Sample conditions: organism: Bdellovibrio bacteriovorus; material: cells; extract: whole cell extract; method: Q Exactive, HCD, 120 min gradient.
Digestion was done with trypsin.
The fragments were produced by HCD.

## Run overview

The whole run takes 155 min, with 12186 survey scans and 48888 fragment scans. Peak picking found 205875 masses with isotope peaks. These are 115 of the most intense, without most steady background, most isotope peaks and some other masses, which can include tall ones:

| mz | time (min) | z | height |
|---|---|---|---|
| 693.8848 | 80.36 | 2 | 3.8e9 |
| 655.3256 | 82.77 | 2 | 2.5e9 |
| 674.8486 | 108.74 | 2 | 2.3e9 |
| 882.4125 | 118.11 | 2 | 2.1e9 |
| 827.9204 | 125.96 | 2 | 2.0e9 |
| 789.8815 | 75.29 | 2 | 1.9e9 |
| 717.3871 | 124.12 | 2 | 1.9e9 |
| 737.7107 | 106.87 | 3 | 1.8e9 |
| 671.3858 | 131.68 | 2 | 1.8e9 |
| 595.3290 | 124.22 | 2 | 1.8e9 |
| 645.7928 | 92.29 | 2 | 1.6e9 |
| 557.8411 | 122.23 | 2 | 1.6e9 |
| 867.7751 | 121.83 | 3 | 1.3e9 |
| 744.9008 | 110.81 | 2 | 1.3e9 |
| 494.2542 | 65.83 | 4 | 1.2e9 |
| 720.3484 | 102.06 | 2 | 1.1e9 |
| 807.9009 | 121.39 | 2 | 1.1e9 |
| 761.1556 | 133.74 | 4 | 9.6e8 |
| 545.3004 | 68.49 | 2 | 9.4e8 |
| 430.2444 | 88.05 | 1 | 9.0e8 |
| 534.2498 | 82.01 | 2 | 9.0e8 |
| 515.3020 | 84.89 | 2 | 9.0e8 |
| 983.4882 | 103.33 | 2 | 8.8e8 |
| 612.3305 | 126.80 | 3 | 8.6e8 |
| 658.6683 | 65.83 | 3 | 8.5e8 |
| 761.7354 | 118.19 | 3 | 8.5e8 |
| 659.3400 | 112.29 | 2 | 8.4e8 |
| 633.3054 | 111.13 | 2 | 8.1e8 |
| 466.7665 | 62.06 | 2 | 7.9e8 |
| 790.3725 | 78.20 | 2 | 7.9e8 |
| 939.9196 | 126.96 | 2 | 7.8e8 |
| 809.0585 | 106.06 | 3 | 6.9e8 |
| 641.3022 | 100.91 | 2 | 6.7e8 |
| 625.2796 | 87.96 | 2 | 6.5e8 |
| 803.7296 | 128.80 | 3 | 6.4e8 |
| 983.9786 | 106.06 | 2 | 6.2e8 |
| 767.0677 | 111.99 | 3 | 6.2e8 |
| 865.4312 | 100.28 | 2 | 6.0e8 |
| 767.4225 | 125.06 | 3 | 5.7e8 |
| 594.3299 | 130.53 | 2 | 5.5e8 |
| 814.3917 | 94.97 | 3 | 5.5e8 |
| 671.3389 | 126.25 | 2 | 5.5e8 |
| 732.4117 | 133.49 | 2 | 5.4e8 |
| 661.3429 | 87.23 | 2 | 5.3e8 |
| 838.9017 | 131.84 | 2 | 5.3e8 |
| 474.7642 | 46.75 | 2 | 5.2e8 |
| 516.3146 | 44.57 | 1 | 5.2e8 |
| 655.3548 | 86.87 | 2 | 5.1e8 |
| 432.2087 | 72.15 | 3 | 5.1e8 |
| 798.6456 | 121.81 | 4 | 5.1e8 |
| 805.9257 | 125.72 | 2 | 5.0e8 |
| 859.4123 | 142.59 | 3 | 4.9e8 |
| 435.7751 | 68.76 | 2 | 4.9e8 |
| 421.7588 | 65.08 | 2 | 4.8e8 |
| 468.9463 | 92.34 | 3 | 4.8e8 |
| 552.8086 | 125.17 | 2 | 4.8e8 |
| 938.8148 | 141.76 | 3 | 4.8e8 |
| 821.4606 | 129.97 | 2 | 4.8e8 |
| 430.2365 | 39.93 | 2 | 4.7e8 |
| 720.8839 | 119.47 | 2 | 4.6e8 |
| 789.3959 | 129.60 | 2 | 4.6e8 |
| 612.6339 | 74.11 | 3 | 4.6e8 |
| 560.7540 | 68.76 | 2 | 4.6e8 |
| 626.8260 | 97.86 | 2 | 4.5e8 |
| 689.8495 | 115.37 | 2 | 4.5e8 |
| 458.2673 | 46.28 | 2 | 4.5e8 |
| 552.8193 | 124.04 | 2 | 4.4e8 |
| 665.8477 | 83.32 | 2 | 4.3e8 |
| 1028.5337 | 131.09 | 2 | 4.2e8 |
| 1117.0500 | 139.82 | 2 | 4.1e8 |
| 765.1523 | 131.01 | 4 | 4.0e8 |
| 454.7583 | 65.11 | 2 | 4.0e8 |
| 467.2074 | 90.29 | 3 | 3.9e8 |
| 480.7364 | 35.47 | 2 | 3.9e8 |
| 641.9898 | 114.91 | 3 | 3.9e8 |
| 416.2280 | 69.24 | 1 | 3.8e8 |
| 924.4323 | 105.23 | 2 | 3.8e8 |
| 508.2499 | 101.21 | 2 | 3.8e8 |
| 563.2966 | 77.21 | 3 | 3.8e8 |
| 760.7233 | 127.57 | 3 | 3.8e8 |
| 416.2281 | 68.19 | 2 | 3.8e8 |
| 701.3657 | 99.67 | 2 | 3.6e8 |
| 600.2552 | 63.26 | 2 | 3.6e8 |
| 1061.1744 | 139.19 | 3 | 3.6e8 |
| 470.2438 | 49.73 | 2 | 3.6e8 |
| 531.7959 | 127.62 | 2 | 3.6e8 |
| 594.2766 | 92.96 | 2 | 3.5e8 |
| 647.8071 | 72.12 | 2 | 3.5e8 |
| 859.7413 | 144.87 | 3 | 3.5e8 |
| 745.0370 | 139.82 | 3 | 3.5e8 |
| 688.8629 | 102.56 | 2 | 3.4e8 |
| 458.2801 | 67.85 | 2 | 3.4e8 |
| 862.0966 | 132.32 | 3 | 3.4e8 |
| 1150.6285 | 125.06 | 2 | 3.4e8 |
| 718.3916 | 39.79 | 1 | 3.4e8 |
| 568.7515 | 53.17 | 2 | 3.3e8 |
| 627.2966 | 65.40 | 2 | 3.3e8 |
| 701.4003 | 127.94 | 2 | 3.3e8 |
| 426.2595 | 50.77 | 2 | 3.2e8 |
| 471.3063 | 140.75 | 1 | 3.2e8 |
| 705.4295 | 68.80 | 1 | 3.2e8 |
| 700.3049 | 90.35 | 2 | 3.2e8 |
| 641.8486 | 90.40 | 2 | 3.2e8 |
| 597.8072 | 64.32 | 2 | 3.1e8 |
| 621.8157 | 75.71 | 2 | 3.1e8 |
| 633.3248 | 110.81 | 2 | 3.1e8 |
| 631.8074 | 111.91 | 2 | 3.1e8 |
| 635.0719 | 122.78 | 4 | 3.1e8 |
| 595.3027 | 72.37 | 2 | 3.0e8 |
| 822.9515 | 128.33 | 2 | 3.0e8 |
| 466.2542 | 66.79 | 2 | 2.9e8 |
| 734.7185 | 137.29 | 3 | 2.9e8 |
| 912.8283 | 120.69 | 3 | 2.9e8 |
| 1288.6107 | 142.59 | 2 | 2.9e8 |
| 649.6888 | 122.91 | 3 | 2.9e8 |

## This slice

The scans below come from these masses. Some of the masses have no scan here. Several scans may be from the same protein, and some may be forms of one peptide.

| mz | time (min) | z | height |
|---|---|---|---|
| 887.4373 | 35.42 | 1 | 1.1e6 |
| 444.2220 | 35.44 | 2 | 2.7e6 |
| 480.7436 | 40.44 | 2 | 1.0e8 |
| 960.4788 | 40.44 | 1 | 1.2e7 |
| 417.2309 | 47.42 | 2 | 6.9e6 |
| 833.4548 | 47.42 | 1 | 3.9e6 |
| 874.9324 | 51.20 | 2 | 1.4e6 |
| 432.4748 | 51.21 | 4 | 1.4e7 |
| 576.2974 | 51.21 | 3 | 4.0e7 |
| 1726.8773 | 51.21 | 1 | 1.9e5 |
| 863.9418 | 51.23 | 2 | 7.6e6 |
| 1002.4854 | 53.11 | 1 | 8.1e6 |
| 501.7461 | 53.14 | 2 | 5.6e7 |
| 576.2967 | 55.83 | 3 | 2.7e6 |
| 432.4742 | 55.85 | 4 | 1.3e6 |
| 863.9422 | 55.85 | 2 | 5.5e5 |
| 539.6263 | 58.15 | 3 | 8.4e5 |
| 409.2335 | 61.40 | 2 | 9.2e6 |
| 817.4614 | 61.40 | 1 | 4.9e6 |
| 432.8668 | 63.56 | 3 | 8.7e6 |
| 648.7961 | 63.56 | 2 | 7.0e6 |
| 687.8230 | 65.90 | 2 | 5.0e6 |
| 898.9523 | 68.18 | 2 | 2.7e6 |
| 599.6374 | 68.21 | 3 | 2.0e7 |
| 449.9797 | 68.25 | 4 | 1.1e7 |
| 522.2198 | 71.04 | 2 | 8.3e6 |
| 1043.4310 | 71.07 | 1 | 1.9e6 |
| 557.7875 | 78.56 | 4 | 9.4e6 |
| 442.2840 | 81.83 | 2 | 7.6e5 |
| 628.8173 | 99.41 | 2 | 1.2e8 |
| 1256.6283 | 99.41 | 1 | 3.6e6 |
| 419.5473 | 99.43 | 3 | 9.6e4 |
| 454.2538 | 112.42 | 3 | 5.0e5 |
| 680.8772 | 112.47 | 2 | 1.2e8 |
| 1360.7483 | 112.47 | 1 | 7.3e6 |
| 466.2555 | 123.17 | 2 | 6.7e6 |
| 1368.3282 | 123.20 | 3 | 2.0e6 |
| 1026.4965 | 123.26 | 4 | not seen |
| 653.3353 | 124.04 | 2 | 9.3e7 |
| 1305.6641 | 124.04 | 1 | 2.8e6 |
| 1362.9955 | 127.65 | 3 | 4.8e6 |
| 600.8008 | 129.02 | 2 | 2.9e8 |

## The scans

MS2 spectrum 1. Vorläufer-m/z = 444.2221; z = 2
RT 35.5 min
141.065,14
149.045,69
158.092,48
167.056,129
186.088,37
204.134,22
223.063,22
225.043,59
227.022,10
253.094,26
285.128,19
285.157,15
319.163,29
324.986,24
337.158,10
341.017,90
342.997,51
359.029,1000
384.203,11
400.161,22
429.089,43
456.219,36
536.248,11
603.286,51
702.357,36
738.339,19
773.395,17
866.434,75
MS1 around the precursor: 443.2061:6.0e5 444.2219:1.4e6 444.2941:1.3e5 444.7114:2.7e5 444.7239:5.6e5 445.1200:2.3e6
Assigned peaks: a(2) (158.092) | b(2) (186.088) | y(2) (204.134) | b(3) (285.157) | y(3) (319.163) | y(4) (456.219) | y(5) (603.286) | y(6) (702.357) | y(7) (773.395)
Suggested sequence: NAVFHDGK (90%)
From: ABC-type Dipeptide transport protein, periplasmic (dppA, Q6MQU9)

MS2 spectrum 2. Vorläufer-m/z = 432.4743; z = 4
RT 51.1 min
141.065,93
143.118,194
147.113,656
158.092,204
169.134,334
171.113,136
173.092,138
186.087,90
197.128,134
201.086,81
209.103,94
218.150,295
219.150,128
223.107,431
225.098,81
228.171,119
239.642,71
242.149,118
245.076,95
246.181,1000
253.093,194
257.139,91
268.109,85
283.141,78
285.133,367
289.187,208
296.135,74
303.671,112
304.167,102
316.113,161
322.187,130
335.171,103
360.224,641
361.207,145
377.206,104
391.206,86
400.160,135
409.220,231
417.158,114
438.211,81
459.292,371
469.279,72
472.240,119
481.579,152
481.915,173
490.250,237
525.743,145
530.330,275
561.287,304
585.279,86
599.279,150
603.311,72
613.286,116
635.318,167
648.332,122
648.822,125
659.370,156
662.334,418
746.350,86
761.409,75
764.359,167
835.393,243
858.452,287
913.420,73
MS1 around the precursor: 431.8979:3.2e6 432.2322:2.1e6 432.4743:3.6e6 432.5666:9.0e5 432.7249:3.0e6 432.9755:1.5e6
Assigned peaks: y(1) (147.113) | a(2) (158.092) | b(2) (186.087) | y(2)-H2O (228.171) | y(2) (246.181) | AED internal (316.113) | y(3) (361.207) | FHD internal (400.160) | TAED internal (417.158) | HDGK internal (438.211) | y(4)-H2O (472.240) | y(13)³⁺ (481.579) | y(13)³⁺+i (481.915) | y(4) (490.250) | y(5) (561.287) | y(12)²⁺ (648.332) | y(6) (662.334) | y(7) (761.409) | y(8) (858.452)
Suggested sequence: NAVFHDGKPVTAEDVK (99%)
From: ABC-type Dipeptide transport protein, periplasmic (dppA, Q6MQU9)
Probably co-isolated: LAHSPEEAVAAAK, 3+, precursor 431.90. Ions: y(2) (218.150) | y(3) (289.187) | b(3) (322.187) | y(4) (360.224) | b(4) (409.220) | y(5) (459.292) | y(6) (530.330) | b(6) (635.318) | y(7) (659.370) | b(7) (764.359) | b(8) (835.393)

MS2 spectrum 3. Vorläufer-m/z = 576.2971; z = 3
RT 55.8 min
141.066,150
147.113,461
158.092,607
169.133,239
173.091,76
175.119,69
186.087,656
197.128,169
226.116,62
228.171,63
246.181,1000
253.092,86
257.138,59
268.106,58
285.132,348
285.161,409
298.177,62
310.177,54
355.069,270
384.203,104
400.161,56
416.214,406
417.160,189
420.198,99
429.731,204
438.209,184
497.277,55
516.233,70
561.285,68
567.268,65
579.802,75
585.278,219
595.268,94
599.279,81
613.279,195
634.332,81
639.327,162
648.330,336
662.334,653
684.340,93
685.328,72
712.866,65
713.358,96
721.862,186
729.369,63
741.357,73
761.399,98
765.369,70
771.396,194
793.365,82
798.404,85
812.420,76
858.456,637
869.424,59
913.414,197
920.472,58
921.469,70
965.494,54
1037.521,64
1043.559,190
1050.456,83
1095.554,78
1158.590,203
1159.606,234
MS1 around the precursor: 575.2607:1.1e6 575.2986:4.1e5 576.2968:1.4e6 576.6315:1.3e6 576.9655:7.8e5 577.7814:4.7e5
The same neutral mass as scan 2, in a different charge state, but 5 min later. The peaks in common include that scan's b(2), y(1), y(2), y(5), y(6), y(7), y(8) and y(12)²⁺.
Assigned peaks: y(1) (147.113) | a(2) (158.092) | PV-CO internal (169.133) | TA internal (173.091) | b(2) (186.087) | PV internal (197.128) | y(2)-H2O (228.171) | y(2) (246.181) | HD internal (253.092) | FH-CO internal (257.138) | FH internal (285.132) | PVT internal (298.177) | VFH internal (384.203) | FHD internal (400.161) | TAED internal (417.160) | y(8)²⁺ (429.731) | HDGK internal (438.209) | y(5) (561.285) | y(11)²⁺ (579.802) | PVTAED internal (613.279) | y(12)-H2O²⁺ (639.327) | y(12)²⁺ (648.330) | y(6) (662.334) | y(13)-H2O²⁺ (712.866) | y(13)-NH3²⁺ (713.358) | y(13)²⁺ (721.862) | b(14)²⁺ (741.357) | y(7) (761.399) | y(14)²⁺ (771.396) | y(15)-NH3²⁺ (798.404) | y(8) (858.456) | b(8) (869.424) | y(10) (1043.559) | y(11) (1158.590)
Suggested sequence: NAVFHDGKPVTAEDVK (99%)
From: ABC-type Dipeptide transport protein, periplasmic (dppA, Q6MQU9)

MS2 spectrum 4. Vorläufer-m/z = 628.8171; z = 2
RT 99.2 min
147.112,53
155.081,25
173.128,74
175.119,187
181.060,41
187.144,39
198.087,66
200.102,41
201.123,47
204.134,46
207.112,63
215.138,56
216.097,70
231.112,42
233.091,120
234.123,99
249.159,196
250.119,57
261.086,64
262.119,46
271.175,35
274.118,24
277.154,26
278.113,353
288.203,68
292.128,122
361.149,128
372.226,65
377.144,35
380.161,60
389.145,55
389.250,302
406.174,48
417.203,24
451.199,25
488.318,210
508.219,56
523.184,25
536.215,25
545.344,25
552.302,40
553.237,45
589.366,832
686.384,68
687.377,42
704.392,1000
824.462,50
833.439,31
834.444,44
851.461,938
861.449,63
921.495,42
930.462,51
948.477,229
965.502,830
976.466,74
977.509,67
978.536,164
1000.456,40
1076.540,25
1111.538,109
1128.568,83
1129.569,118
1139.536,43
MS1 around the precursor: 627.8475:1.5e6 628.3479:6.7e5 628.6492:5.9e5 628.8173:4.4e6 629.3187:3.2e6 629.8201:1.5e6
Assigned peaks: TV-CO internal (173.128) | y(1) (175.119) | TL-CO internal (187.144) | TV internal (201.123) | TL internal (215.138) | NF-CO internal (234.123) | YN-CO internal (250.119) | NF internal (262.119) | y(2)-NH3 (271.175) | b(3)-H2O (274.118) | YN internal (278.113) | y(2) (288.203) | b(3) (292.128) | y(3)-NH3 (372.226) | NFD internal (377.144) | b(4)-NH3 (389.145) | y(3) (389.250) | b(4) (406.174) | y(4) (488.318) | b(5)-NH3 (536.215) | b(5) (553.237) | y(5) (589.366) | y(6)-H2O (686.384) | y(6) (704.392) | y(7) (851.461) | y(8)-NH3 (948.477) | y(8) (965.502) | y(9)-NH3 (1111.538) | y(9) (1128.568)
Suggested sequence: GAYNFDTVTLR (99%)
From: ABC-type Dipeptide transport protein, periplasmic (dppA, Q6MQU9)

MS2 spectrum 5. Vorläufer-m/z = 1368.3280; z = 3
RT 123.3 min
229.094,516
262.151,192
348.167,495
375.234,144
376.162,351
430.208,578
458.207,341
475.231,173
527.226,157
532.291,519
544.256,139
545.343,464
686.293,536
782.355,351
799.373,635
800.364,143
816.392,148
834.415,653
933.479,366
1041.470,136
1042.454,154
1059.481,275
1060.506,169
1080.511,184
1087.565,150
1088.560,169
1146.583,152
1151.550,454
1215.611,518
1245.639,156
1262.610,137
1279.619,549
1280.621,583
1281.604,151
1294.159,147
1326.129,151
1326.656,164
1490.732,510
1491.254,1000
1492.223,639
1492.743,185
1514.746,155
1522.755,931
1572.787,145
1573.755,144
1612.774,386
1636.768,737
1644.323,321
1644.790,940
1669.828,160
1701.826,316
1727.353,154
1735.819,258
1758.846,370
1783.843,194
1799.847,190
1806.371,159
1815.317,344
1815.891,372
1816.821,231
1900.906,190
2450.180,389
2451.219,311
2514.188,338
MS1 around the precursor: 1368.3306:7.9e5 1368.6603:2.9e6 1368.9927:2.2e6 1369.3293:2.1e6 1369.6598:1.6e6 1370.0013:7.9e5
Assigned peaks: b(3) (229.094) | y(2) (262.151) | a(4) (348.167) | y(3) (375.234) | b(4) (376.162) | b(5)-NH3 (458.207) | b(5) (475.231) | PPTVH internal (532.291) | y(5) (545.343) | b(7)-NH3 (686.293) | b(8)-NH3 (799.373) | b(8) (816.392) | y(7) (834.415) | y(8) (933.479) | b(11)-H2O (1041.470) | b(11)-NH3 (1042.454) | b(11) (1059.481) | y(9) (1080.511) | y(10)-CH4SO (1087.565) | y(10)-CH4SO+i (1088.560) | y(10) (1151.550) | y(11)-CH4SO (1215.611) | b(25)²⁺ (1262.610) | y(11) (1279.619) | y(11)+i (1280.621) | y(13) (1492.743) | y(28)²⁺ (1522.755) | y(15)-CH4SO (1572.787) | b(16)-NH3 (1573.755) | y(15) (1636.768) | b(17)-H2O (1669.828) | b(18)-NH3 (1783.843) | y(16) (1799.847) | y(34)-NH3²⁺ (1806.371) | b(24)-NH3 (2450.180)
Suggested sequence: GGNFVNNLGGEPPTVHPITSTDVYGSNVQAM[Oxidation]VC[Carbamidomethyl]EGLLSR (90%)
From: ABC-type Dipeptide transport protein, periplasmic (dppA, Q6MQU9)

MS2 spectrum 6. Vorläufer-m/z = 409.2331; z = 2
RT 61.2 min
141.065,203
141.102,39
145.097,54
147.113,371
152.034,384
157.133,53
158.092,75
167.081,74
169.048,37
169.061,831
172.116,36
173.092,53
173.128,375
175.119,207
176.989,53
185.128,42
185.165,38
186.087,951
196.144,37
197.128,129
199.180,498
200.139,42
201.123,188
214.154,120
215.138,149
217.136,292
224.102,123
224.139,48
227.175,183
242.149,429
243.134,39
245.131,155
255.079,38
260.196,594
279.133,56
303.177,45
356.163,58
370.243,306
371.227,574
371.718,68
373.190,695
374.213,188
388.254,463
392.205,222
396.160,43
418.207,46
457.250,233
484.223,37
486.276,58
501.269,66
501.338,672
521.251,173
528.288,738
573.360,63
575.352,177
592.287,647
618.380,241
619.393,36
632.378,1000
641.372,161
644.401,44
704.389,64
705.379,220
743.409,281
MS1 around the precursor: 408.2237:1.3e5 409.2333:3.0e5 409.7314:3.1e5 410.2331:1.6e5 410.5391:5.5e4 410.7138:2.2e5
Assigned peaks: y(1) (147.113) | a(2) (158.092) | b(2)-NH3 (169.061) | b(2) (186.087) | y(2) (260.196) | y(3)-H2O (370.243) | y(3)-NH3 (371.227) | QMI internal (373.190) | y(3) (388.254) | MIQL internal (486.276) | y(4) (501.338) | y(5) (632.378) | y(6)-NH3 (743.409)
Suggested sequence: GQMIQLK (99%)
From: ABC-type Dipeptide transport protein, periplasmic (dppA, Q6MQU9)

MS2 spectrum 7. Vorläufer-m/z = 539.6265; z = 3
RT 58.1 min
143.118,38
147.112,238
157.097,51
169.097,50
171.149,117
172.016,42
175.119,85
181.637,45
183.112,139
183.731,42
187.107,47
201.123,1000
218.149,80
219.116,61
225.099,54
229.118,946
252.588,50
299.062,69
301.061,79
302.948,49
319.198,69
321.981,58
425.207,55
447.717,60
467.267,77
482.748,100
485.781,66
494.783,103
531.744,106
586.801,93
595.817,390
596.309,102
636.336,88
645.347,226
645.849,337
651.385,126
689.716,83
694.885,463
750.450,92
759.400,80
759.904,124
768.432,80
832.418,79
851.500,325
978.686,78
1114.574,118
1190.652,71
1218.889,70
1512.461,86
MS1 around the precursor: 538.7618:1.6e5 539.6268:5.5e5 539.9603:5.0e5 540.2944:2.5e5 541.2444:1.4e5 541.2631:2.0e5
Assigned peaks: y(1) (147.112) | a(2) (201.123) | y(2) (218.149) | SH internal (225.099) | b(2) (229.118) | y(3) (319.198) | b(8)-H2O²⁺ (425.207) | y(8)-H2O²⁺ (485.781) | y(8)²⁺ (494.783) | y(10)-H2O²⁺ (586.801) | y(10)²⁺ (595.817) | y(11)-H2O²⁺ (636.336) | y(11)²⁺ (645.347) | y(11)²⁺+i (645.849) | y(5) (651.385) | y(12)²⁺ (694.885) | y(6) (750.450) | y(13)²⁺ (759.400) | y(13)²⁺+i (759.904) | y(7) (851.500)
Suggested sequence: VEVVDSHTVK[Carbamidomethyl]FTAK (75%) or other (25%)
From: ABC-type Dipeptide transport protein, periplasmic (dppA, Q6MQU9), if the peptide is right

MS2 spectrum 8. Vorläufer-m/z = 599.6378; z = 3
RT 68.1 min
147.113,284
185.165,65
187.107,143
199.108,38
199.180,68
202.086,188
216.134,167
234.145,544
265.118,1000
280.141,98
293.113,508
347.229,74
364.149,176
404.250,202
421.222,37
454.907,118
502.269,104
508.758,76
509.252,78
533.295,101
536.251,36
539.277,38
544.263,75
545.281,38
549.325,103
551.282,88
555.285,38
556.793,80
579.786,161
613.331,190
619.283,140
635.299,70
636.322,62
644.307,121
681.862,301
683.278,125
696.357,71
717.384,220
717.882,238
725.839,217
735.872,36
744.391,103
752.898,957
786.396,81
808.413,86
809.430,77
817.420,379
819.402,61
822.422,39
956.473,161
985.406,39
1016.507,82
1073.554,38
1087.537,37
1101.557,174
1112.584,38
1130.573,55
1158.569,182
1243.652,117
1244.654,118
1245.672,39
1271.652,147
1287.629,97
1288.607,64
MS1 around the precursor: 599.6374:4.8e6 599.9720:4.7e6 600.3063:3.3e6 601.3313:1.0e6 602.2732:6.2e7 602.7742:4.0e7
Assigned peaks: y(1) (147.113) | y(2)-H2O (216.134) | y(2) (234.145) | a(2) (265.118) | AAH internal (280.141) | b(2) (293.113) | y(3) (347.229) | b(3) (364.149) | y(4) (404.250) | b(7)²⁺ (421.222) | y(13)³⁺ (502.269) | y(5) (533.295) | y(14)³⁺ (545.281) | b(9)²⁺ (551.282) | y(9)²⁺ (556.793) | y(10)²⁺ (613.331) | y(11)²⁺ (681.862) | y(6) (696.357) | y(12)²⁺ (717.384) | y(12)²⁺+i (717.882) | b(12)²⁺ (725.839) | y(13)-NH3²⁺ (744.391) | y(13)²⁺ (752.898) | y(14)-H2O²⁺ (808.413) | y(14)²⁺ (817.420) | y(8) (956.473) | a(9) (1073.554) | b(9) (1101.557) | y(9) (1112.584)
Suggested sequence: YEAAHLRPYYEGLSK (99%)
From: ABC-type Dipeptide transport protein, periplasmic (dppA, Q6MQU9)

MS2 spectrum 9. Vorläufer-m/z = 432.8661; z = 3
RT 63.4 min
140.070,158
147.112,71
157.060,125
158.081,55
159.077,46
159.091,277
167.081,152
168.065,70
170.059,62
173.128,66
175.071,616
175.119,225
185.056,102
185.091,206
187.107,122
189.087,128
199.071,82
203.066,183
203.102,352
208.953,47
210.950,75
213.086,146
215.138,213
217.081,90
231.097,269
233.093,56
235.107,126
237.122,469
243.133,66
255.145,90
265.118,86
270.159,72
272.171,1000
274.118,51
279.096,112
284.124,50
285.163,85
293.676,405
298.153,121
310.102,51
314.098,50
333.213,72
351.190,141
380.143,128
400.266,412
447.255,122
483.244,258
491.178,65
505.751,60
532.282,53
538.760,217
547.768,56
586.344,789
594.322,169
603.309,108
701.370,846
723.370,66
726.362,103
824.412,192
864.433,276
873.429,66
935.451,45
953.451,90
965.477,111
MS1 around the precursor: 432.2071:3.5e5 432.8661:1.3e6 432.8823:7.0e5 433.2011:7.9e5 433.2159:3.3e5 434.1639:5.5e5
Assigned peaks: W immonium (159.091) | a(2) (175.071) | y(1) (175.119) | b(2)-H2O (185.056) | SE-CO internal (189.087) | SE-H2O internal (199.071) | b(2) (203.066) | ET-CO internal (203.102) | ET-H2O internal (213.086) | SE internal (217.081) | ET internal (231.097) | TY-CO internal (237.122) | y(2)-NH3 (255.145) | TY internal (265.118) | y(2) (272.171) | YD internal (279.096) | y(4)-NH3²⁺ (285.163) | y(4)²⁺ (293.676) | b(3)-H2O (314.098) | y(5)²⁺ (351.190) | TYD internal (380.143) | y(3) (400.266) | y(7)²⁺ (483.244) | y(8)-H2O²⁺ (538.760) | y(8)²⁺ (547.768) | y(4) (586.344) | y(5) (701.370) | y(6) (864.433) | y(7) (965.477)
Suggested sequence: DSETYDWKPR (99%)
From: ABC-type Dipeptide transport protein, periplasmic (dppA, Q6MQU9)

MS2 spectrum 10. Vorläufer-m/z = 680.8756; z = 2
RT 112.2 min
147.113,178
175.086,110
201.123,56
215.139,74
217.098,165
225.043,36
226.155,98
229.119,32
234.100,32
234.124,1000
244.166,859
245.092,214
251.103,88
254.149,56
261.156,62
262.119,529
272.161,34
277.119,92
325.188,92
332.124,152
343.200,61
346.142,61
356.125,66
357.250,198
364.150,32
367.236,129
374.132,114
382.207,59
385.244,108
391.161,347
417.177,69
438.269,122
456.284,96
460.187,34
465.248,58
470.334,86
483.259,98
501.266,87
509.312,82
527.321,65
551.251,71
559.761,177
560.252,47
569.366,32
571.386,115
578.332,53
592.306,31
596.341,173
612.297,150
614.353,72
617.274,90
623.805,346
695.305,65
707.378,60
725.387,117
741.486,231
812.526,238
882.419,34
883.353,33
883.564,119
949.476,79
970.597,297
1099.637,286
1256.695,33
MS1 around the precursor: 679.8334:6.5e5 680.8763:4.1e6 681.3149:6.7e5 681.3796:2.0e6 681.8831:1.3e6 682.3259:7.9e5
Assigned peaks: y(1) (147.113) | LT internal (215.139) | y(2)-H2O (226.155) | a(2) (234.124) | y(2) (244.166) | b(2)-NH3 (245.092) | GLT-H2O internal (254.149) | b(2) (262.119) | GLT internal (272.161) | FE internal (277.119) | AGLT internal (343.200) | FES-H2O internal (346.142) | y(3) (357.250) | FES internal (364.150) | b(3)-NH3 (374.132) | GLTI internal (385.244) | b(3) (391.161) | b(4)-H2O (460.187) | y(4) (470.334) | y(5) (571.386) | y(7) (741.486) | y(8) (812.526) | y(9) (883.564) | y(10) (970.597) | y(11) (1099.637)
Suggested sequence: NFESAAGLTIIPK (99%)
From: ABC-type Dipeptide transport protein, periplasmic (dppA, Q6MQU9)

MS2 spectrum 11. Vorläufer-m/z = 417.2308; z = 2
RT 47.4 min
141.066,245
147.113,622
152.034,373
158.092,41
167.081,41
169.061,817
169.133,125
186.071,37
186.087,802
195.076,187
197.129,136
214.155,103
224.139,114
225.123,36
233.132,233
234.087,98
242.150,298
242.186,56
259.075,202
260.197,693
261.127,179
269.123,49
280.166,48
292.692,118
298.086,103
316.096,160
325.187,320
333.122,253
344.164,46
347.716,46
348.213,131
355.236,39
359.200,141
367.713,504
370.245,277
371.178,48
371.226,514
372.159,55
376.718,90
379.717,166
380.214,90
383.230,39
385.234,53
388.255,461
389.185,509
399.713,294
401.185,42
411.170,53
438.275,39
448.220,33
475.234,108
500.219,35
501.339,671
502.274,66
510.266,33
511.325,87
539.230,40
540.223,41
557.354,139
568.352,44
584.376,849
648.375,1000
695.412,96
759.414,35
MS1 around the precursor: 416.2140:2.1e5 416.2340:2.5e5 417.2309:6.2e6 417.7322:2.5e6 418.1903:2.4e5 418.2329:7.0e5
Compared with scan 6, this peptide measures about 16.00 Da heavier. The peaks in common include that scan's b(2), y(1), y(2), y(3) and y(4). Shifted by that mass: scan 6's y(5) to 648.375.
Assigned peaks: y(1) (147.113) | a(2) (158.092) | b(2)-NH3 (169.061) | b(2) (186.087) | IQ-CO internal (214.155) | M[Oxidation]I-CO internal (233.132) | IQ internal (242.150) | y(2)-H2O (242.186) | y(2) (260.197) | M[Oxidation]I internal (261.127) | b(3)-CH4SO (269.123) | b(3)-NH3 (316.096) | b(3) (333.122) | IQL internal (355.236) | y(3)-H2O (370.245) | y(3)-NH3 (371.226) | parent-CH4SO²⁺ (385.234) | y(3) (388.255) | QM[Oxidation]I internal (389.185) | y(4) (501.339) | b(5)-CH4SO (510.266) | y(5)-CH4SO (584.376) | y(5) (648.375)
Suggested sequence: GQM[Oxidation]IQLK (99%)
From: ABC-type Dipeptide transport protein, periplasmic (dppA, Q6MQU9)

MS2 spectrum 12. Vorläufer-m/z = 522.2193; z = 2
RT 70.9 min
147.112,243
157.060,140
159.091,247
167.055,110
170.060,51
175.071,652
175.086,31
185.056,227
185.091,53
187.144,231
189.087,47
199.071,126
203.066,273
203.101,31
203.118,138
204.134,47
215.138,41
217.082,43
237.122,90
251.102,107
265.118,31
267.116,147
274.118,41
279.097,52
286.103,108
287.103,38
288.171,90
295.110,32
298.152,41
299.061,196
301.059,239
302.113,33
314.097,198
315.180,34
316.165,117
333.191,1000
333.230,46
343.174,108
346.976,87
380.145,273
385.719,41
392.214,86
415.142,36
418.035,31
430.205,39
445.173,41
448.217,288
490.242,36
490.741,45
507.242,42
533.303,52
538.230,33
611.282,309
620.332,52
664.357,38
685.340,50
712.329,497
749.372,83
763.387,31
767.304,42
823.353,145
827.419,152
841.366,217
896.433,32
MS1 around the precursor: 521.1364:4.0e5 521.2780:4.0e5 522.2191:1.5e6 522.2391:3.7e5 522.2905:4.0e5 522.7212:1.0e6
Compared with scan 9, the neutral mass is about 253.15 Da lighter. Recurring here: scan 9's b(2). Shifted by that mass: scan 9's y(3) to 147.112 (y(1) here), y(4) to 333.191 (y(2) here), y(5) to 448.217 (y(3) here), y(6) to 611.282 (y(4) here), y(7) to 712.329 (y(5) here).
Assigned peaks: y(1) (147.112) | W immonium (159.091) | a(2) (175.071) | b(2)-H2O (185.056) | SE-CO internal (189.087) | SE-H2O internal (199.071) | b(2) (203.066) | SE internal (217.082) | TY-CO internal (237.122) | YD-CO internal (251.102) | TY internal (265.118) | DW-CO internal (274.118) | YD internal (279.097) | DW internal (302.113) | b(3)-H2O (314.097) | y(2)-H2O (315.180) | y(2)-NH3 (316.165) | y(2) (333.191) | TYD internal (380.145) | b(4)-H2O (415.142) | y(3)-H2O (430.205) | y(3) (448.217) | y(4) (611.282) | y(5) (712.329) | y(6)-H2O (823.353) | y(6) (841.366)
Suggested sequence: DSETYDWK (99%)
From: ABC-type Dipeptide transport protein, periplasmic (dppA, Q6MQU9)

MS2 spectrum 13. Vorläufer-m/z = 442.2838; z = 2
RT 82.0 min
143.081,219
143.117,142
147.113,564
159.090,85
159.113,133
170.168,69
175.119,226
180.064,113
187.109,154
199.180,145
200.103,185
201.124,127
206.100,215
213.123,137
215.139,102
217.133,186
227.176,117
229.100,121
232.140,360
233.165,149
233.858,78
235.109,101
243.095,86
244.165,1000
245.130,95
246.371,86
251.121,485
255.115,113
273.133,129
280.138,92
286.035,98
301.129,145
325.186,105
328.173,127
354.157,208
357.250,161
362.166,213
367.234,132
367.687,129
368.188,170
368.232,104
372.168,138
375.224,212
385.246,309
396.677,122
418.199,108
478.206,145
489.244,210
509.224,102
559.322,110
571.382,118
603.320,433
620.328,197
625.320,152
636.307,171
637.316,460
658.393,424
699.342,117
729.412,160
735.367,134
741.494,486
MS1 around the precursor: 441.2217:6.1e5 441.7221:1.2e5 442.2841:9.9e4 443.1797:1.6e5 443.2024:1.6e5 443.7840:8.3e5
Compared with scan 10, this peptide measures about 477.18 Da lighter. Shared peaks include that scan's y(1), y(2), y(3), y(5) and y(7).
Assigned peaks: b(2) (143.081) | y(1) (147.113) | b(3) (200.103) | y(2) (244.165) | y(3) (357.250) | GLTI internal (385.246) | y(5) (571.382) | y(7) (741.494)
Suggested sequence: AAGLTIIPK (99%)
From: ABC-type Dipeptide transport protein, periplasmic (dppA, Q6MQU9)

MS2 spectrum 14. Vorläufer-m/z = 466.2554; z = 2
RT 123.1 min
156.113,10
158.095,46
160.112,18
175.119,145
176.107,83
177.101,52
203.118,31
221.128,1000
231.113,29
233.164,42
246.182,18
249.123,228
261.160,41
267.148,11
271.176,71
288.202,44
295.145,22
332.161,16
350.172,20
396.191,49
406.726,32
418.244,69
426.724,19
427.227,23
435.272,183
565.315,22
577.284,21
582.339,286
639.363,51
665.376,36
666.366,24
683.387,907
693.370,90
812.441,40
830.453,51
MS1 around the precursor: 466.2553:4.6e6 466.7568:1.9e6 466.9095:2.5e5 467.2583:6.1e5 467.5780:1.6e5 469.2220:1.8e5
Assigned peaks: y(1) (175.119) | a(2) (221.128) | b(2)-H2O (231.113) | FL-CO internal (233.164) | b(2) (249.123) | FL internal (261.160) | FF-CO internal (267.148) | y(2)-NH3 (271.176) | y(2) (288.202) | FF internal (295.145) | b(3)-H2O (332.161) | b(3) (350.172) | FTF internal (396.191) | y(6)-H2O²⁺ (406.726) | y(3)-NH3 (418.244) | y(3) (435.272) | y(4)-NH3 (565.315) | y(4) (582.339) | y(5)-H2O (665.376) | y(5)-NH3 (666.366) | y(5) (683.387) | y(6)-H2O (812.441) | y(6) (830.453)
Suggested sequence: TFTFFLR (99%)
From: ABC-type Dipeptide transport protein, periplasmic (dppA, Q6MQU9)

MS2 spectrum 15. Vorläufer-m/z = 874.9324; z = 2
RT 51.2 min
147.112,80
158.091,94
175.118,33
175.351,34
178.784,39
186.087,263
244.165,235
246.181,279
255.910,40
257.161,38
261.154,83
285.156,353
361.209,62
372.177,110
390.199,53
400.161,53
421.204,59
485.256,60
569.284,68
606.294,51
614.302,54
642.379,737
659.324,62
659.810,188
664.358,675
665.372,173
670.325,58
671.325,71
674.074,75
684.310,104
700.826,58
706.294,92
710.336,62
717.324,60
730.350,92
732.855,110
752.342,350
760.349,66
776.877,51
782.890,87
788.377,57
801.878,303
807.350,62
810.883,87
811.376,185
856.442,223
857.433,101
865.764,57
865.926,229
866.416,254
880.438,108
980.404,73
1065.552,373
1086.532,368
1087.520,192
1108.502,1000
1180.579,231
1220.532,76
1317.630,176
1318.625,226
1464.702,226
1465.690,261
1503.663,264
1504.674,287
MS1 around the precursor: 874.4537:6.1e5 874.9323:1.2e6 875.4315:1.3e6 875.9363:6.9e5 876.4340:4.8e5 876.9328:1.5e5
Relative to scan 3, the neutral mass is about 21.98 Da heavier. Recurring here: that scan's b(2), y(1) and y(2). Moved by the same mass, divided by the ion's charge: scan 3's b(14)²⁺ to 752.342, y(8) to 880.438, y(11) to 1180.579, y(12)²⁺ to 659.324, y(13)²⁺ to 732.855.
Assigned peaks: y(1) (147.112) | a(2) (158.091) | b(2) (186.087) | y(2) (246.181) | a(3) (257.161) | b(3) (285.156) | y(3) (361.209) | FHD internal (400.161) | b(5) (569.284) | y(12)²⁺ (659.324) | b(6) (684.310) | y(13)²⁺ (732.855) | b(14)²⁺ (752.342) | b(15)²⁺ (801.878) | parent-H2O²⁺ (865.926) | parent-NH3²⁺ (866.416) | y(8) (880.438) | b(10) (1065.552) | y(11) (1180.579) | y(12) (1317.630) | y(12)+i (1318.625) | y(13) (1464.702) | b(14) (1503.663) | b(14)+i (1504.674)
Suggested sequence: NAVFHDGKPVTAEDVK with a sodium ion in place of a proton (+21.982 Da) (unlocalised) (90%)
From: ABC-type Dipeptide transport protein, periplasmic (dppA, Q6MQU9)

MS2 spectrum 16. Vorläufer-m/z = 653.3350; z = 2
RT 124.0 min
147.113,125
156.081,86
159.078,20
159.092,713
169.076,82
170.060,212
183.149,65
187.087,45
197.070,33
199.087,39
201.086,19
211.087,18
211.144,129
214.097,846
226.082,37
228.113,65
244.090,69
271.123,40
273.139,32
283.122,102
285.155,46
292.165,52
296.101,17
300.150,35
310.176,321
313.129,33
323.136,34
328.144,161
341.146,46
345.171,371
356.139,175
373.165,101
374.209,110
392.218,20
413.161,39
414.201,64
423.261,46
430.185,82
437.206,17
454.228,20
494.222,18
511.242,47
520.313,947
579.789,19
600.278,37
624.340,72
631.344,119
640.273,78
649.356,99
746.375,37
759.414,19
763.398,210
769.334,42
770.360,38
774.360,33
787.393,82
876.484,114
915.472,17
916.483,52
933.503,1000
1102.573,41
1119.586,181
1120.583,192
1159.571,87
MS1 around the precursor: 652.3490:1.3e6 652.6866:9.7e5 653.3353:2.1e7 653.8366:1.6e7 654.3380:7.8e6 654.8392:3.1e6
Assigned peaks: y(1) (147.113) | W immonium (159.092) | PL-CO internal (183.149) | PL internal (211.144) | GLN internal (285.155) | y(2)-H2O (292.165) | y(2) (310.176) | NEP-H2O internal (323.136) | NEP internal (341.146) | a(2) (345.171) | b(2) (373.165) | PLY internal (374.209) | GLNE internal (414.201) | y(3) (423.261) | b(3) (430.185) | LNEP internal (454.228) | y(4) (520.313) | y(5)-H2O (631.344) | y(5) (649.356) | y(6)-NH3 (746.375) | y(6) (763.398) | b(6)-NH3 (769.334) | y(7) (876.484) | y(8)-NH3 (916.483) | y(8) (933.503) | y(9) (1119.586) | y(9)+i (1120.583)
Suggested sequence: WWGLNEPLYK (99%)
From: ABC-type Dipeptide transport protein, periplasmic (dppA, Q6MQU9)

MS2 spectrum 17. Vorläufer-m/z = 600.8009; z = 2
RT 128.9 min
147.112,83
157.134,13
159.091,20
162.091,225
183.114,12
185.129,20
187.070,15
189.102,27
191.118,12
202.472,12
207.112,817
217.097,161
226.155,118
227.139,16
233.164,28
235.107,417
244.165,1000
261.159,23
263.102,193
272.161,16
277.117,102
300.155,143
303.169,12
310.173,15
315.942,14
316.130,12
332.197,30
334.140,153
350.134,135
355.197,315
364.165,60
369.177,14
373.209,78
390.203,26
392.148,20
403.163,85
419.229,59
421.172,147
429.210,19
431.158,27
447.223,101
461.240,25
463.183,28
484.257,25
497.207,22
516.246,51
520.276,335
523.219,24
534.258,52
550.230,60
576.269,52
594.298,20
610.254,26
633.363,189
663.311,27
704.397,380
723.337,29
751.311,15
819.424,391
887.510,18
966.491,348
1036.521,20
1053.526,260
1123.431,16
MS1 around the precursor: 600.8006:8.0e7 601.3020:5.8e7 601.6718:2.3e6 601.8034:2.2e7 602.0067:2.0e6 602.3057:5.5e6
Assigned peaks: y(1) (147.112) | AI-CO internal (157.134) | AI internal (185.129) | DA internal (187.070) | a(2) (207.112) | b(2)-H2O (217.097) | y(2)-H2O (226.155) | y(2)-NH3 (227.139) | IF-CO internal (233.164) | b(2) (235.107) | y(2) (244.165) | IF internal (261.159) | FD internal (263.102) | FE internal (277.117) | DAI internal (300.155) | AIF internal (332.197) | FDA internal (334.140) | SFD internal (350.134) | y(3)-H2O (355.197) | b(3)-H2O (364.165) | y(3) (373.209) | IFE internal (390.203) | SFDA internal (421.172) | FDAI internal (447.223) | AIFE internal (461.240) | b(4) (497.207) | y(4) (520.276) | b(5)-H2O (550.230) | y(5) (633.363) | b(6)-H2O (663.311) | y(6) (704.397) | y(7) (819.424) | y(8) (966.491) | y(9) (1053.526)
Suggested sequence: FSFDAIFEPK (99%)
From: ABC-type Dipeptide transport protein, periplasmic (dppA, Q6MQU9)

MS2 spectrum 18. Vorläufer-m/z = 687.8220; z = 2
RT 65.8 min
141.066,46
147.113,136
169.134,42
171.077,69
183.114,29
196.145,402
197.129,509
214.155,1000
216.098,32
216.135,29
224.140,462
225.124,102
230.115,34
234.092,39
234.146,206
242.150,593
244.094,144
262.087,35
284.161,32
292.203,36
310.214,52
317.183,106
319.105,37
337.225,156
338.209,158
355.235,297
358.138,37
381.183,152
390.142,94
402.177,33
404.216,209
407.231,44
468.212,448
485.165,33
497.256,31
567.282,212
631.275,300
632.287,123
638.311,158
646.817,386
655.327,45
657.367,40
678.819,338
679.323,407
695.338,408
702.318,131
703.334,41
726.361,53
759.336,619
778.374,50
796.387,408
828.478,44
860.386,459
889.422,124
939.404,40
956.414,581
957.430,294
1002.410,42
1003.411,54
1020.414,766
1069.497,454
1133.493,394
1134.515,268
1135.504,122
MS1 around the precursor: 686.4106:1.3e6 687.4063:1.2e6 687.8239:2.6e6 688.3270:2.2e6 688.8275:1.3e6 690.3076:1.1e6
Assigned peaks: y(1) (147.113) | a(2) (214.155) | y(2)-H2O (216.135) | b(2)-H2O (224.140) | b(2)-NH3 (225.124) | TGA internal (230.115) | C[Carbamidomethyl]T-CO internal (234.092) | y(2) (234.146) | b(2) (242.150) | C[Carbamidomethyl]T internal (262.087) | y(3)-CH4SO (317.183) | C[Carbamidomethyl]TG internal (319.105) | b(3)-H2O (337.225) | b(3)-NH3 (338.209) | b(3) (355.235) | y(3) (381.183) | C[Carbamidomethyl]TGA internal (390.142) | y(4)-CH4SO (404.216) | y(4) (468.212) | b(4)-H2O (497.256) | y(5)-CH4SO (567.282) | y(5) (631.275) | y(6)-CH4SO (638.311) | b(6)-H2O (655.327) | parent-H2O²⁺ (678.819) | parent-NH3²⁺ (679.323) | y(7)-CH4SO (695.338) | y(6) (702.318) | b(7)-H2O (726.361) | y(7) (759.336) | y(8)-CH4SO (796.387) | y(8) (860.386) | b(8)-H2O (889.422) | y(9)-CH4SO (956.414) | y(9)-H2O (1002.410) | y(9) (1020.414) | y(10)-CH4SO (1069.497) | y(10) (1133.493)
Suggested sequence: QLIC[Carbamidomethyl]TGAYSM[Oxidation]SK (99%)
From: ABC-type Dipeptide transport protein, periplasmic (dppA, Q6MQU9)

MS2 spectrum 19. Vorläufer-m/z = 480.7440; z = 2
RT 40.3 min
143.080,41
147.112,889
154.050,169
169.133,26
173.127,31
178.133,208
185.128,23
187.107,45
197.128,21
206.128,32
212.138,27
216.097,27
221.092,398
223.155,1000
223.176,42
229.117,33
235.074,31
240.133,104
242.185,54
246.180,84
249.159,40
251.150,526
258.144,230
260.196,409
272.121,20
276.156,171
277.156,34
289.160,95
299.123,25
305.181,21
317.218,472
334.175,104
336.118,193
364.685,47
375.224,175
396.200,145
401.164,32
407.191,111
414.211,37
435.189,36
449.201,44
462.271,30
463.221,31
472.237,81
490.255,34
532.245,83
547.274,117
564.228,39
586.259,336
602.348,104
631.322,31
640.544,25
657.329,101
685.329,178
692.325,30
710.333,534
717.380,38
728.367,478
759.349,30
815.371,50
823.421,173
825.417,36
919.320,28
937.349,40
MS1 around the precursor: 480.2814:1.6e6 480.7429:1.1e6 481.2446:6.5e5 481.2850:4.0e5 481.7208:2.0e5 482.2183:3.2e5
Assigned peaks: y(1) (147.112) | YG internal (221.092) | a(2) (223.155) | VE internal (229.117) | IY-CO internal (249.159) | b(2) (251.150) | y(2)-H2O (258.144) | GDV internal (272.121) | y(2) (276.156) | IY internal (277.156) | IYG internal (334.175) | YGD internal (336.118) | y(3) (375.224) | b(3)-H2O (396.200) | GDVE internal (401.164) | b(3) (414.211) | YGDV internal (435.189) | IYGD internal (449.201) | parent-NH3²⁺ (472.237) | y(4) (490.255) | y(5) (547.274) | b(5) (586.259) | b(6) (685.329) | y(6)-H2O (692.325) | y(6) (710.333) | y(7) (823.421)
Suggested sequence: HIYGDVEK (99%)
From: ABC-type Dipeptide transport protein, periplasmic (dppA, Q6MQU9)

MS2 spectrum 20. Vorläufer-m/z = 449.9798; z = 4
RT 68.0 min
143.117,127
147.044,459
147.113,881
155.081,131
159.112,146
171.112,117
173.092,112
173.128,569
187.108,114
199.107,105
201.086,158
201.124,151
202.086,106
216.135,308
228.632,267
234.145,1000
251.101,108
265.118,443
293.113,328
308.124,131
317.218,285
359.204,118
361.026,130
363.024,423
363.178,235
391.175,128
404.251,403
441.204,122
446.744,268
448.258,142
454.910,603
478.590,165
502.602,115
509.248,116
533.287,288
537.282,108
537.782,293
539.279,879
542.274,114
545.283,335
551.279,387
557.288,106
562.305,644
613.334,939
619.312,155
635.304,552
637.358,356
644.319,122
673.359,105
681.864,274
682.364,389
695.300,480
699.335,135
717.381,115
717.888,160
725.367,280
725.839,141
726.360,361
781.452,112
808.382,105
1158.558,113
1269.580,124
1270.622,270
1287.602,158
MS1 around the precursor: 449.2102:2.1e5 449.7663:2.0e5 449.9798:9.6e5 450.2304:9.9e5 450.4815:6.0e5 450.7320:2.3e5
Same neutral mass as scan 8, in a different charge state and at about the same time. Shared peaks include that scan's b(12)²⁺, y(1), y(2), y(4), y(10)²⁺, y(11)²⁺, y(12)²⁺ and y(14)³⁺.
Assigned peaks: y(1) (147.113) | y(2)-H2O (216.135) | y(2) (234.145) | a(2) (265.118) | b(2) (293.113) | y(4) (404.251) | y(11)³⁺ (454.910) | y(12)³⁺ (478.590) | b(9)-H2O²⁺ (542.274) | y(14)³⁺ (545.283) | b(9)²⁺ (551.279) | y(10)²⁺ (613.334) | y(11)²⁺ (681.864) | y(11)²⁺+i (682.364) | y(12)²⁺ (717.381) | y(12)²⁺+i (717.888) | b(12)²⁺ (725.839)
Suggested sequence: YEAAHLRPYYEGLSK (99%)
From: ABC-type Dipeptide transport protein, periplasmic (dppA, Q6MQU9)

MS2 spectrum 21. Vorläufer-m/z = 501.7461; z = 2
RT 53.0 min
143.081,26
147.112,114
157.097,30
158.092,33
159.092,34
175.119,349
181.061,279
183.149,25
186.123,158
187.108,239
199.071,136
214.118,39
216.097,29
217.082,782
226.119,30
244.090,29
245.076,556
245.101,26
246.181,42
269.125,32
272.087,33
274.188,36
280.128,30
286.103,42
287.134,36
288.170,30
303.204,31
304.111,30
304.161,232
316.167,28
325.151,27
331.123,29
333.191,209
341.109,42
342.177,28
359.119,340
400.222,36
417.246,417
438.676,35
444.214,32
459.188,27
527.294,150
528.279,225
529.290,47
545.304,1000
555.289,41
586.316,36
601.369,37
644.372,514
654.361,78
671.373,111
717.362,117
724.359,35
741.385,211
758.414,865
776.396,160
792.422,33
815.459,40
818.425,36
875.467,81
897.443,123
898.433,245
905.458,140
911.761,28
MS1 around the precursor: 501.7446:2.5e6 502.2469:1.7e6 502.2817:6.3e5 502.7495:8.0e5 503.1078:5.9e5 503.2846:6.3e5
Assigned peaks: y(1)-NH3 (158.092) | y(1) (175.119) | NV-CO internal (186.123) | NV internal (214.118) | EN-CO internal (216.097) | a(2) (217.082) | EN internal (244.090) | b(2) (245.076) | y(2)-NH3 (287.134) | y(2) (304.161) | a(3) (331.123) | b(3)-H2O (341.109) | NVQ internal (342.177) | b(3) (359.119) | y(3)-NH3 (400.222) | y(3) (417.246) | y(4)-H2O (527.294) | y(4)-NH3 (528.279) | y(4) (545.304) | y(5) (644.372) | y(6)-NH3 (741.385) | y(6) (758.414)
Suggested sequence: DENVQLER (99%)
From: ABC-type Dipeptide transport protein, periplasmic (dppA, Q6MQU9)
Probably co-isolated: STDVVAQVGK, 2+, precursor 502.27. Ions: y(1) (147.112) | y(3) (303.204) | b(3) (304.111) | y(6) (601.369) | y(8) (815.459)

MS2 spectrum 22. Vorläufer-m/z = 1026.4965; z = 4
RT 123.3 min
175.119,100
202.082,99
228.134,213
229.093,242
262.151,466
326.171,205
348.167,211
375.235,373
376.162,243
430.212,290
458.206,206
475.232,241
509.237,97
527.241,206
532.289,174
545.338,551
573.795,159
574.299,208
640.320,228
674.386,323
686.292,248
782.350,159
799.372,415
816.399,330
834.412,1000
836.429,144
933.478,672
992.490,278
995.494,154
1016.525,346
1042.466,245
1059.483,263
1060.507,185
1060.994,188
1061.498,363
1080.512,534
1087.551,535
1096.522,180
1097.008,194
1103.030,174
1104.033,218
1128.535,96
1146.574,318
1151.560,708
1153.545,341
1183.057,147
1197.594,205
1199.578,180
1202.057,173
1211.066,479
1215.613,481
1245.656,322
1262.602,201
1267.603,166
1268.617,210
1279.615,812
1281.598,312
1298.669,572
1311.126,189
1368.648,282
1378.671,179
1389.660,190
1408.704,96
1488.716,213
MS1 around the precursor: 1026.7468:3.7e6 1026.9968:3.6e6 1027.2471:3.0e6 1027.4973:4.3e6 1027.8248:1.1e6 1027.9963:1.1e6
The same neutral mass as scan 5, in a different charge state and at about the same time. Recurring here: scan 5's y(2), y(3), y(5), y(7), y(8), y(9), y(10) and y(11).
Assigned peaks: y(1) (175.119) | SN internal (202.082) | NL internal (228.134) | b(3) (229.093) | y(2) (262.151) | a(4) (348.167) | y(3) (375.235) | b(4) (376.162) | b(5)-NH3 (458.206) | b(5) (475.232) | PPTVH internal (532.289) | y(5) (545.338) | y(11)²⁺ (640.320) | y(6) (674.386) | b(7)-NH3 (686.292) | b(8)-NH3 (799.372) | b(8) (816.399) | y(7) (834.412) | y(8) (933.478) | b(11)-NH3 (1042.466) | b(11) (1059.483) | y(9) (1080.512) | y(10)-CH4SO (1087.551) | y(31)³⁺ (1096.522) | b(22)²⁺ (1103.030) | y(10) (1151.560) | y(22)-H2O²⁺ (1199.578) | y(11)-CH4SO (1215.613) | b(25)²⁺ (1262.602) | y(11) (1279.615) | y(12) (1378.671)
Suggested sequence: GGNFVNNLGGEPPTVHPITSTDVYGSNVQAM[Oxidation]VC[Carbamidomethyl]EGLLSR (90%)
From: ABC-type Dipeptide transport protein, periplasmic (dppA, Q6MQU9)

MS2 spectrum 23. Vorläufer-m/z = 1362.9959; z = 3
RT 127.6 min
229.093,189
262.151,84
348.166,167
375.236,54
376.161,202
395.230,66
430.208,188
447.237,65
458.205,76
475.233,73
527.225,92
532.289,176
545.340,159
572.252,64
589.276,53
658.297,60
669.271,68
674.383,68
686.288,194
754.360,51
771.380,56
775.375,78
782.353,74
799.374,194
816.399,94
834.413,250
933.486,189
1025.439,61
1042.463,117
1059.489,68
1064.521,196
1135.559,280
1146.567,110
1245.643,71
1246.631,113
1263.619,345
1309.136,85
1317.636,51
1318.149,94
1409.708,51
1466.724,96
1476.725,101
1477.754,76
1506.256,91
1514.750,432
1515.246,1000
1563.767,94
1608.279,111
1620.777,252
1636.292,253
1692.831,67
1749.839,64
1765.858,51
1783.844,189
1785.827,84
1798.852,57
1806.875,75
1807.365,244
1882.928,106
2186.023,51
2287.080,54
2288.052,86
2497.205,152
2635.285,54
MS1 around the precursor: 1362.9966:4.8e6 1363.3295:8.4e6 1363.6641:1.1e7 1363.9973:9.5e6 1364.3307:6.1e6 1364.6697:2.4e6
Compared with scan 22, this peptide measures about 15.99 Da lighter. The peaks in common include that scan's b(8), b(11), y(2), y(3), y(5), y(6), y(7) and y(8). Moved by the same mass: scan 22's y(9) to 1064.521, y(10) to 1135.559, y(11) to 1263.619.
Assigned peaks: b(3) (229.093) | y(2) (262.151) | a(4) (348.166) | y(3) (375.236) | b(4) (376.161) | PPTV internal (395.230) | VQAM internal (430.208) | a(5) (447.237) | b(5)-NH3 (458.205) | b(5) (475.233) | PPTVH internal (532.289) | y(5) (545.340) | b(6)-NH3 (572.252) | b(6) (589.276) | y(6) (674.383) | b(7)-NH3 (686.288) | b(8)-NH3 (799.374) | b(8) (816.399) | y(7) (834.413) | y(8) (933.486) | b(11)-NH3 (1042.463) | b(11) (1059.489) | y(9) (1064.521) | y(10) (1135.559) | y(11) (1263.619) | y(24)-NH3²⁺ (1309.136) | y(24)²⁺ (1317.636) | y(24)²⁺+i (1318.149) | y(13) (1476.725) | y(28)²⁺ (1514.750) | y(28)²⁺+i (1515.246) | y(14) (1563.767) | y(15) (1620.777) | y(31)²⁺ (1636.292) | y(32)²⁺ (1692.831) | y(33)²⁺ (1749.839) | y(16) (1783.844) | y(34)²⁺ (1806.875) | y(34)²⁺+i (1807.365) | y(17) (1882.928) | y(20) (2186.023) | y(21) (2287.080) | y(23) (2497.205)
Suggested sequence: GGNFVNNLGGEPPTVHPITSTDVYGSNVQAMVC[Carbamidomethyl]EGLLSR (99%)
From: ABC-type Dipeptide transport protein, periplasmic (dppA, Q6MQU9)

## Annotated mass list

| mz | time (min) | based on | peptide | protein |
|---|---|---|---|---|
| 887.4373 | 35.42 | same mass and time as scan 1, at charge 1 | NAVFHDGK | dppA |
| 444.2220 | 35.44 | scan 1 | NAVFHDGK | dppA |
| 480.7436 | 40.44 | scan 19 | HIYGDVEK | dppA |
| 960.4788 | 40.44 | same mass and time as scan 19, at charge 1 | HIYGDVEK | dppA |
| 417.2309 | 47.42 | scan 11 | GQM[Oxidation]IQLK | dppA |
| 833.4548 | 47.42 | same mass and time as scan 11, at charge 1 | GQM[Oxidation]IQLK | dppA |
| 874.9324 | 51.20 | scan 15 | NAVFHDGKPVTAEDVK with a sodium ion in place of a proton (+21.982 Da) (unlocalised) | dppA |
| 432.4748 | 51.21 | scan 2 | NAVFHDGKPVTAEDVK | dppA |
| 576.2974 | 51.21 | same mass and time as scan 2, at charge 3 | NAVFHDGKPVTAEDVK | dppA |
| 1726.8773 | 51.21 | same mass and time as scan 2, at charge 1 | NAVFHDGKPVTAEDVK | dppA |
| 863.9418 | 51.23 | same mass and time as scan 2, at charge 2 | NAVFHDGKPVTAEDVK | dppA |
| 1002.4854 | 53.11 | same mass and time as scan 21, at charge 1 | DENVQLER | dppA |
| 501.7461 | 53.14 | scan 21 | DENVQLER | dppA |
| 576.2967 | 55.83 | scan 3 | NAVFHDGKPVTAEDVK | dppA |
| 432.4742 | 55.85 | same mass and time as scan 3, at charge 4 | NAVFHDGKPVTAEDVK | dppA |
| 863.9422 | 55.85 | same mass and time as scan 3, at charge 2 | NAVFHDGKPVTAEDVK | dppA |
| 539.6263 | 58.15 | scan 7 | VEVVDSHTVK[Carbamidomethyl]FTAK (uncertain) | dppA, if the peptide is right |
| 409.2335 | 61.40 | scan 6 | GQMIQLK | dppA |
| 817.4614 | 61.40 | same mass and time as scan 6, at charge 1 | GQMIQLK | dppA |
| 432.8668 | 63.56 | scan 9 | DSETYDWKPR | dppA |
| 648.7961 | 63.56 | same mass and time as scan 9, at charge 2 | DSETYDWKPR | dppA |
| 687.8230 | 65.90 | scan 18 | QLIC[Carbamidomethyl]TGAYSM[Oxidation]SK | dppA |
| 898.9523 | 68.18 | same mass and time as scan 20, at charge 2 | YEAAHLRPYYEGLSK | dppA |
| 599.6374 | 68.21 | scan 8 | YEAAHLRPYYEGLSK | dppA |
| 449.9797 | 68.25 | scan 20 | YEAAHLRPYYEGLSK | dppA |
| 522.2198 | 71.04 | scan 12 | DSETYDWK | dppA |
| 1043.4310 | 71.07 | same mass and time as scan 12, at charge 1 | DSETYDWK | dppA |
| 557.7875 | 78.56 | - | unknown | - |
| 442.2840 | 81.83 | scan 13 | AAGLTIIPK | dppA |
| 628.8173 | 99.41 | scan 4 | GAYNFDTVTLR | dppA |
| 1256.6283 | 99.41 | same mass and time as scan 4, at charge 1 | GAYNFDTVTLR | dppA |
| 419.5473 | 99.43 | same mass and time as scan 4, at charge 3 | GAYNFDTVTLR | dppA |
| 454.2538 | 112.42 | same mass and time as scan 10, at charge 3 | NFESAAGLTIIPK | dppA |
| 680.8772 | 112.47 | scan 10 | NFESAAGLTIIPK | dppA |
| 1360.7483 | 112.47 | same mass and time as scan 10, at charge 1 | NFESAAGLTIIPK | dppA |
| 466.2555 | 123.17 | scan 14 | TFTFFLR | dppA |
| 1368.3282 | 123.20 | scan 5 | GGNFVNNLGGEPPTVHPITSTDVYGSNVQAM[Oxidation]VC[Carbamidomethyl]EGLLSR | dppA |
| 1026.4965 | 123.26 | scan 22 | GGNFVNNLGGEPPTVHPITSTDVYGSNVQAM[Oxidation]VC[Carbamidomethyl]EGLLSR | dppA |
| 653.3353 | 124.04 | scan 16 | WWGLNEPLYK | dppA |
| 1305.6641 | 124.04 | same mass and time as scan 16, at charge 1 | WWGLNEPLYK | dppA |
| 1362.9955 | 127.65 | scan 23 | GGNFVNNLGGEPPTVHPITSTDVYGSNVQAMVC[Carbamidomethyl]EGLLSR | dppA |
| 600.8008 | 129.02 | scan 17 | FSFDAIFEPK | dppA |

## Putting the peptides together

- Scans 1, 2, 3, 4, 5, 6, 8, 9, 10, 11, 12, 13, 14, 15, 16, 17, 18, 19, 20, 21, 22 and 23: 16 peptides of ABC-type Dipeptide transport protein, periplasmic (dppA, Q6MQU9). These scans cover residues 31-79, 92-98, 100-140, 160-180, 187-198, 202-208, 213-233 and 237-244 of its 540 residues. Scan 7 may belong here too.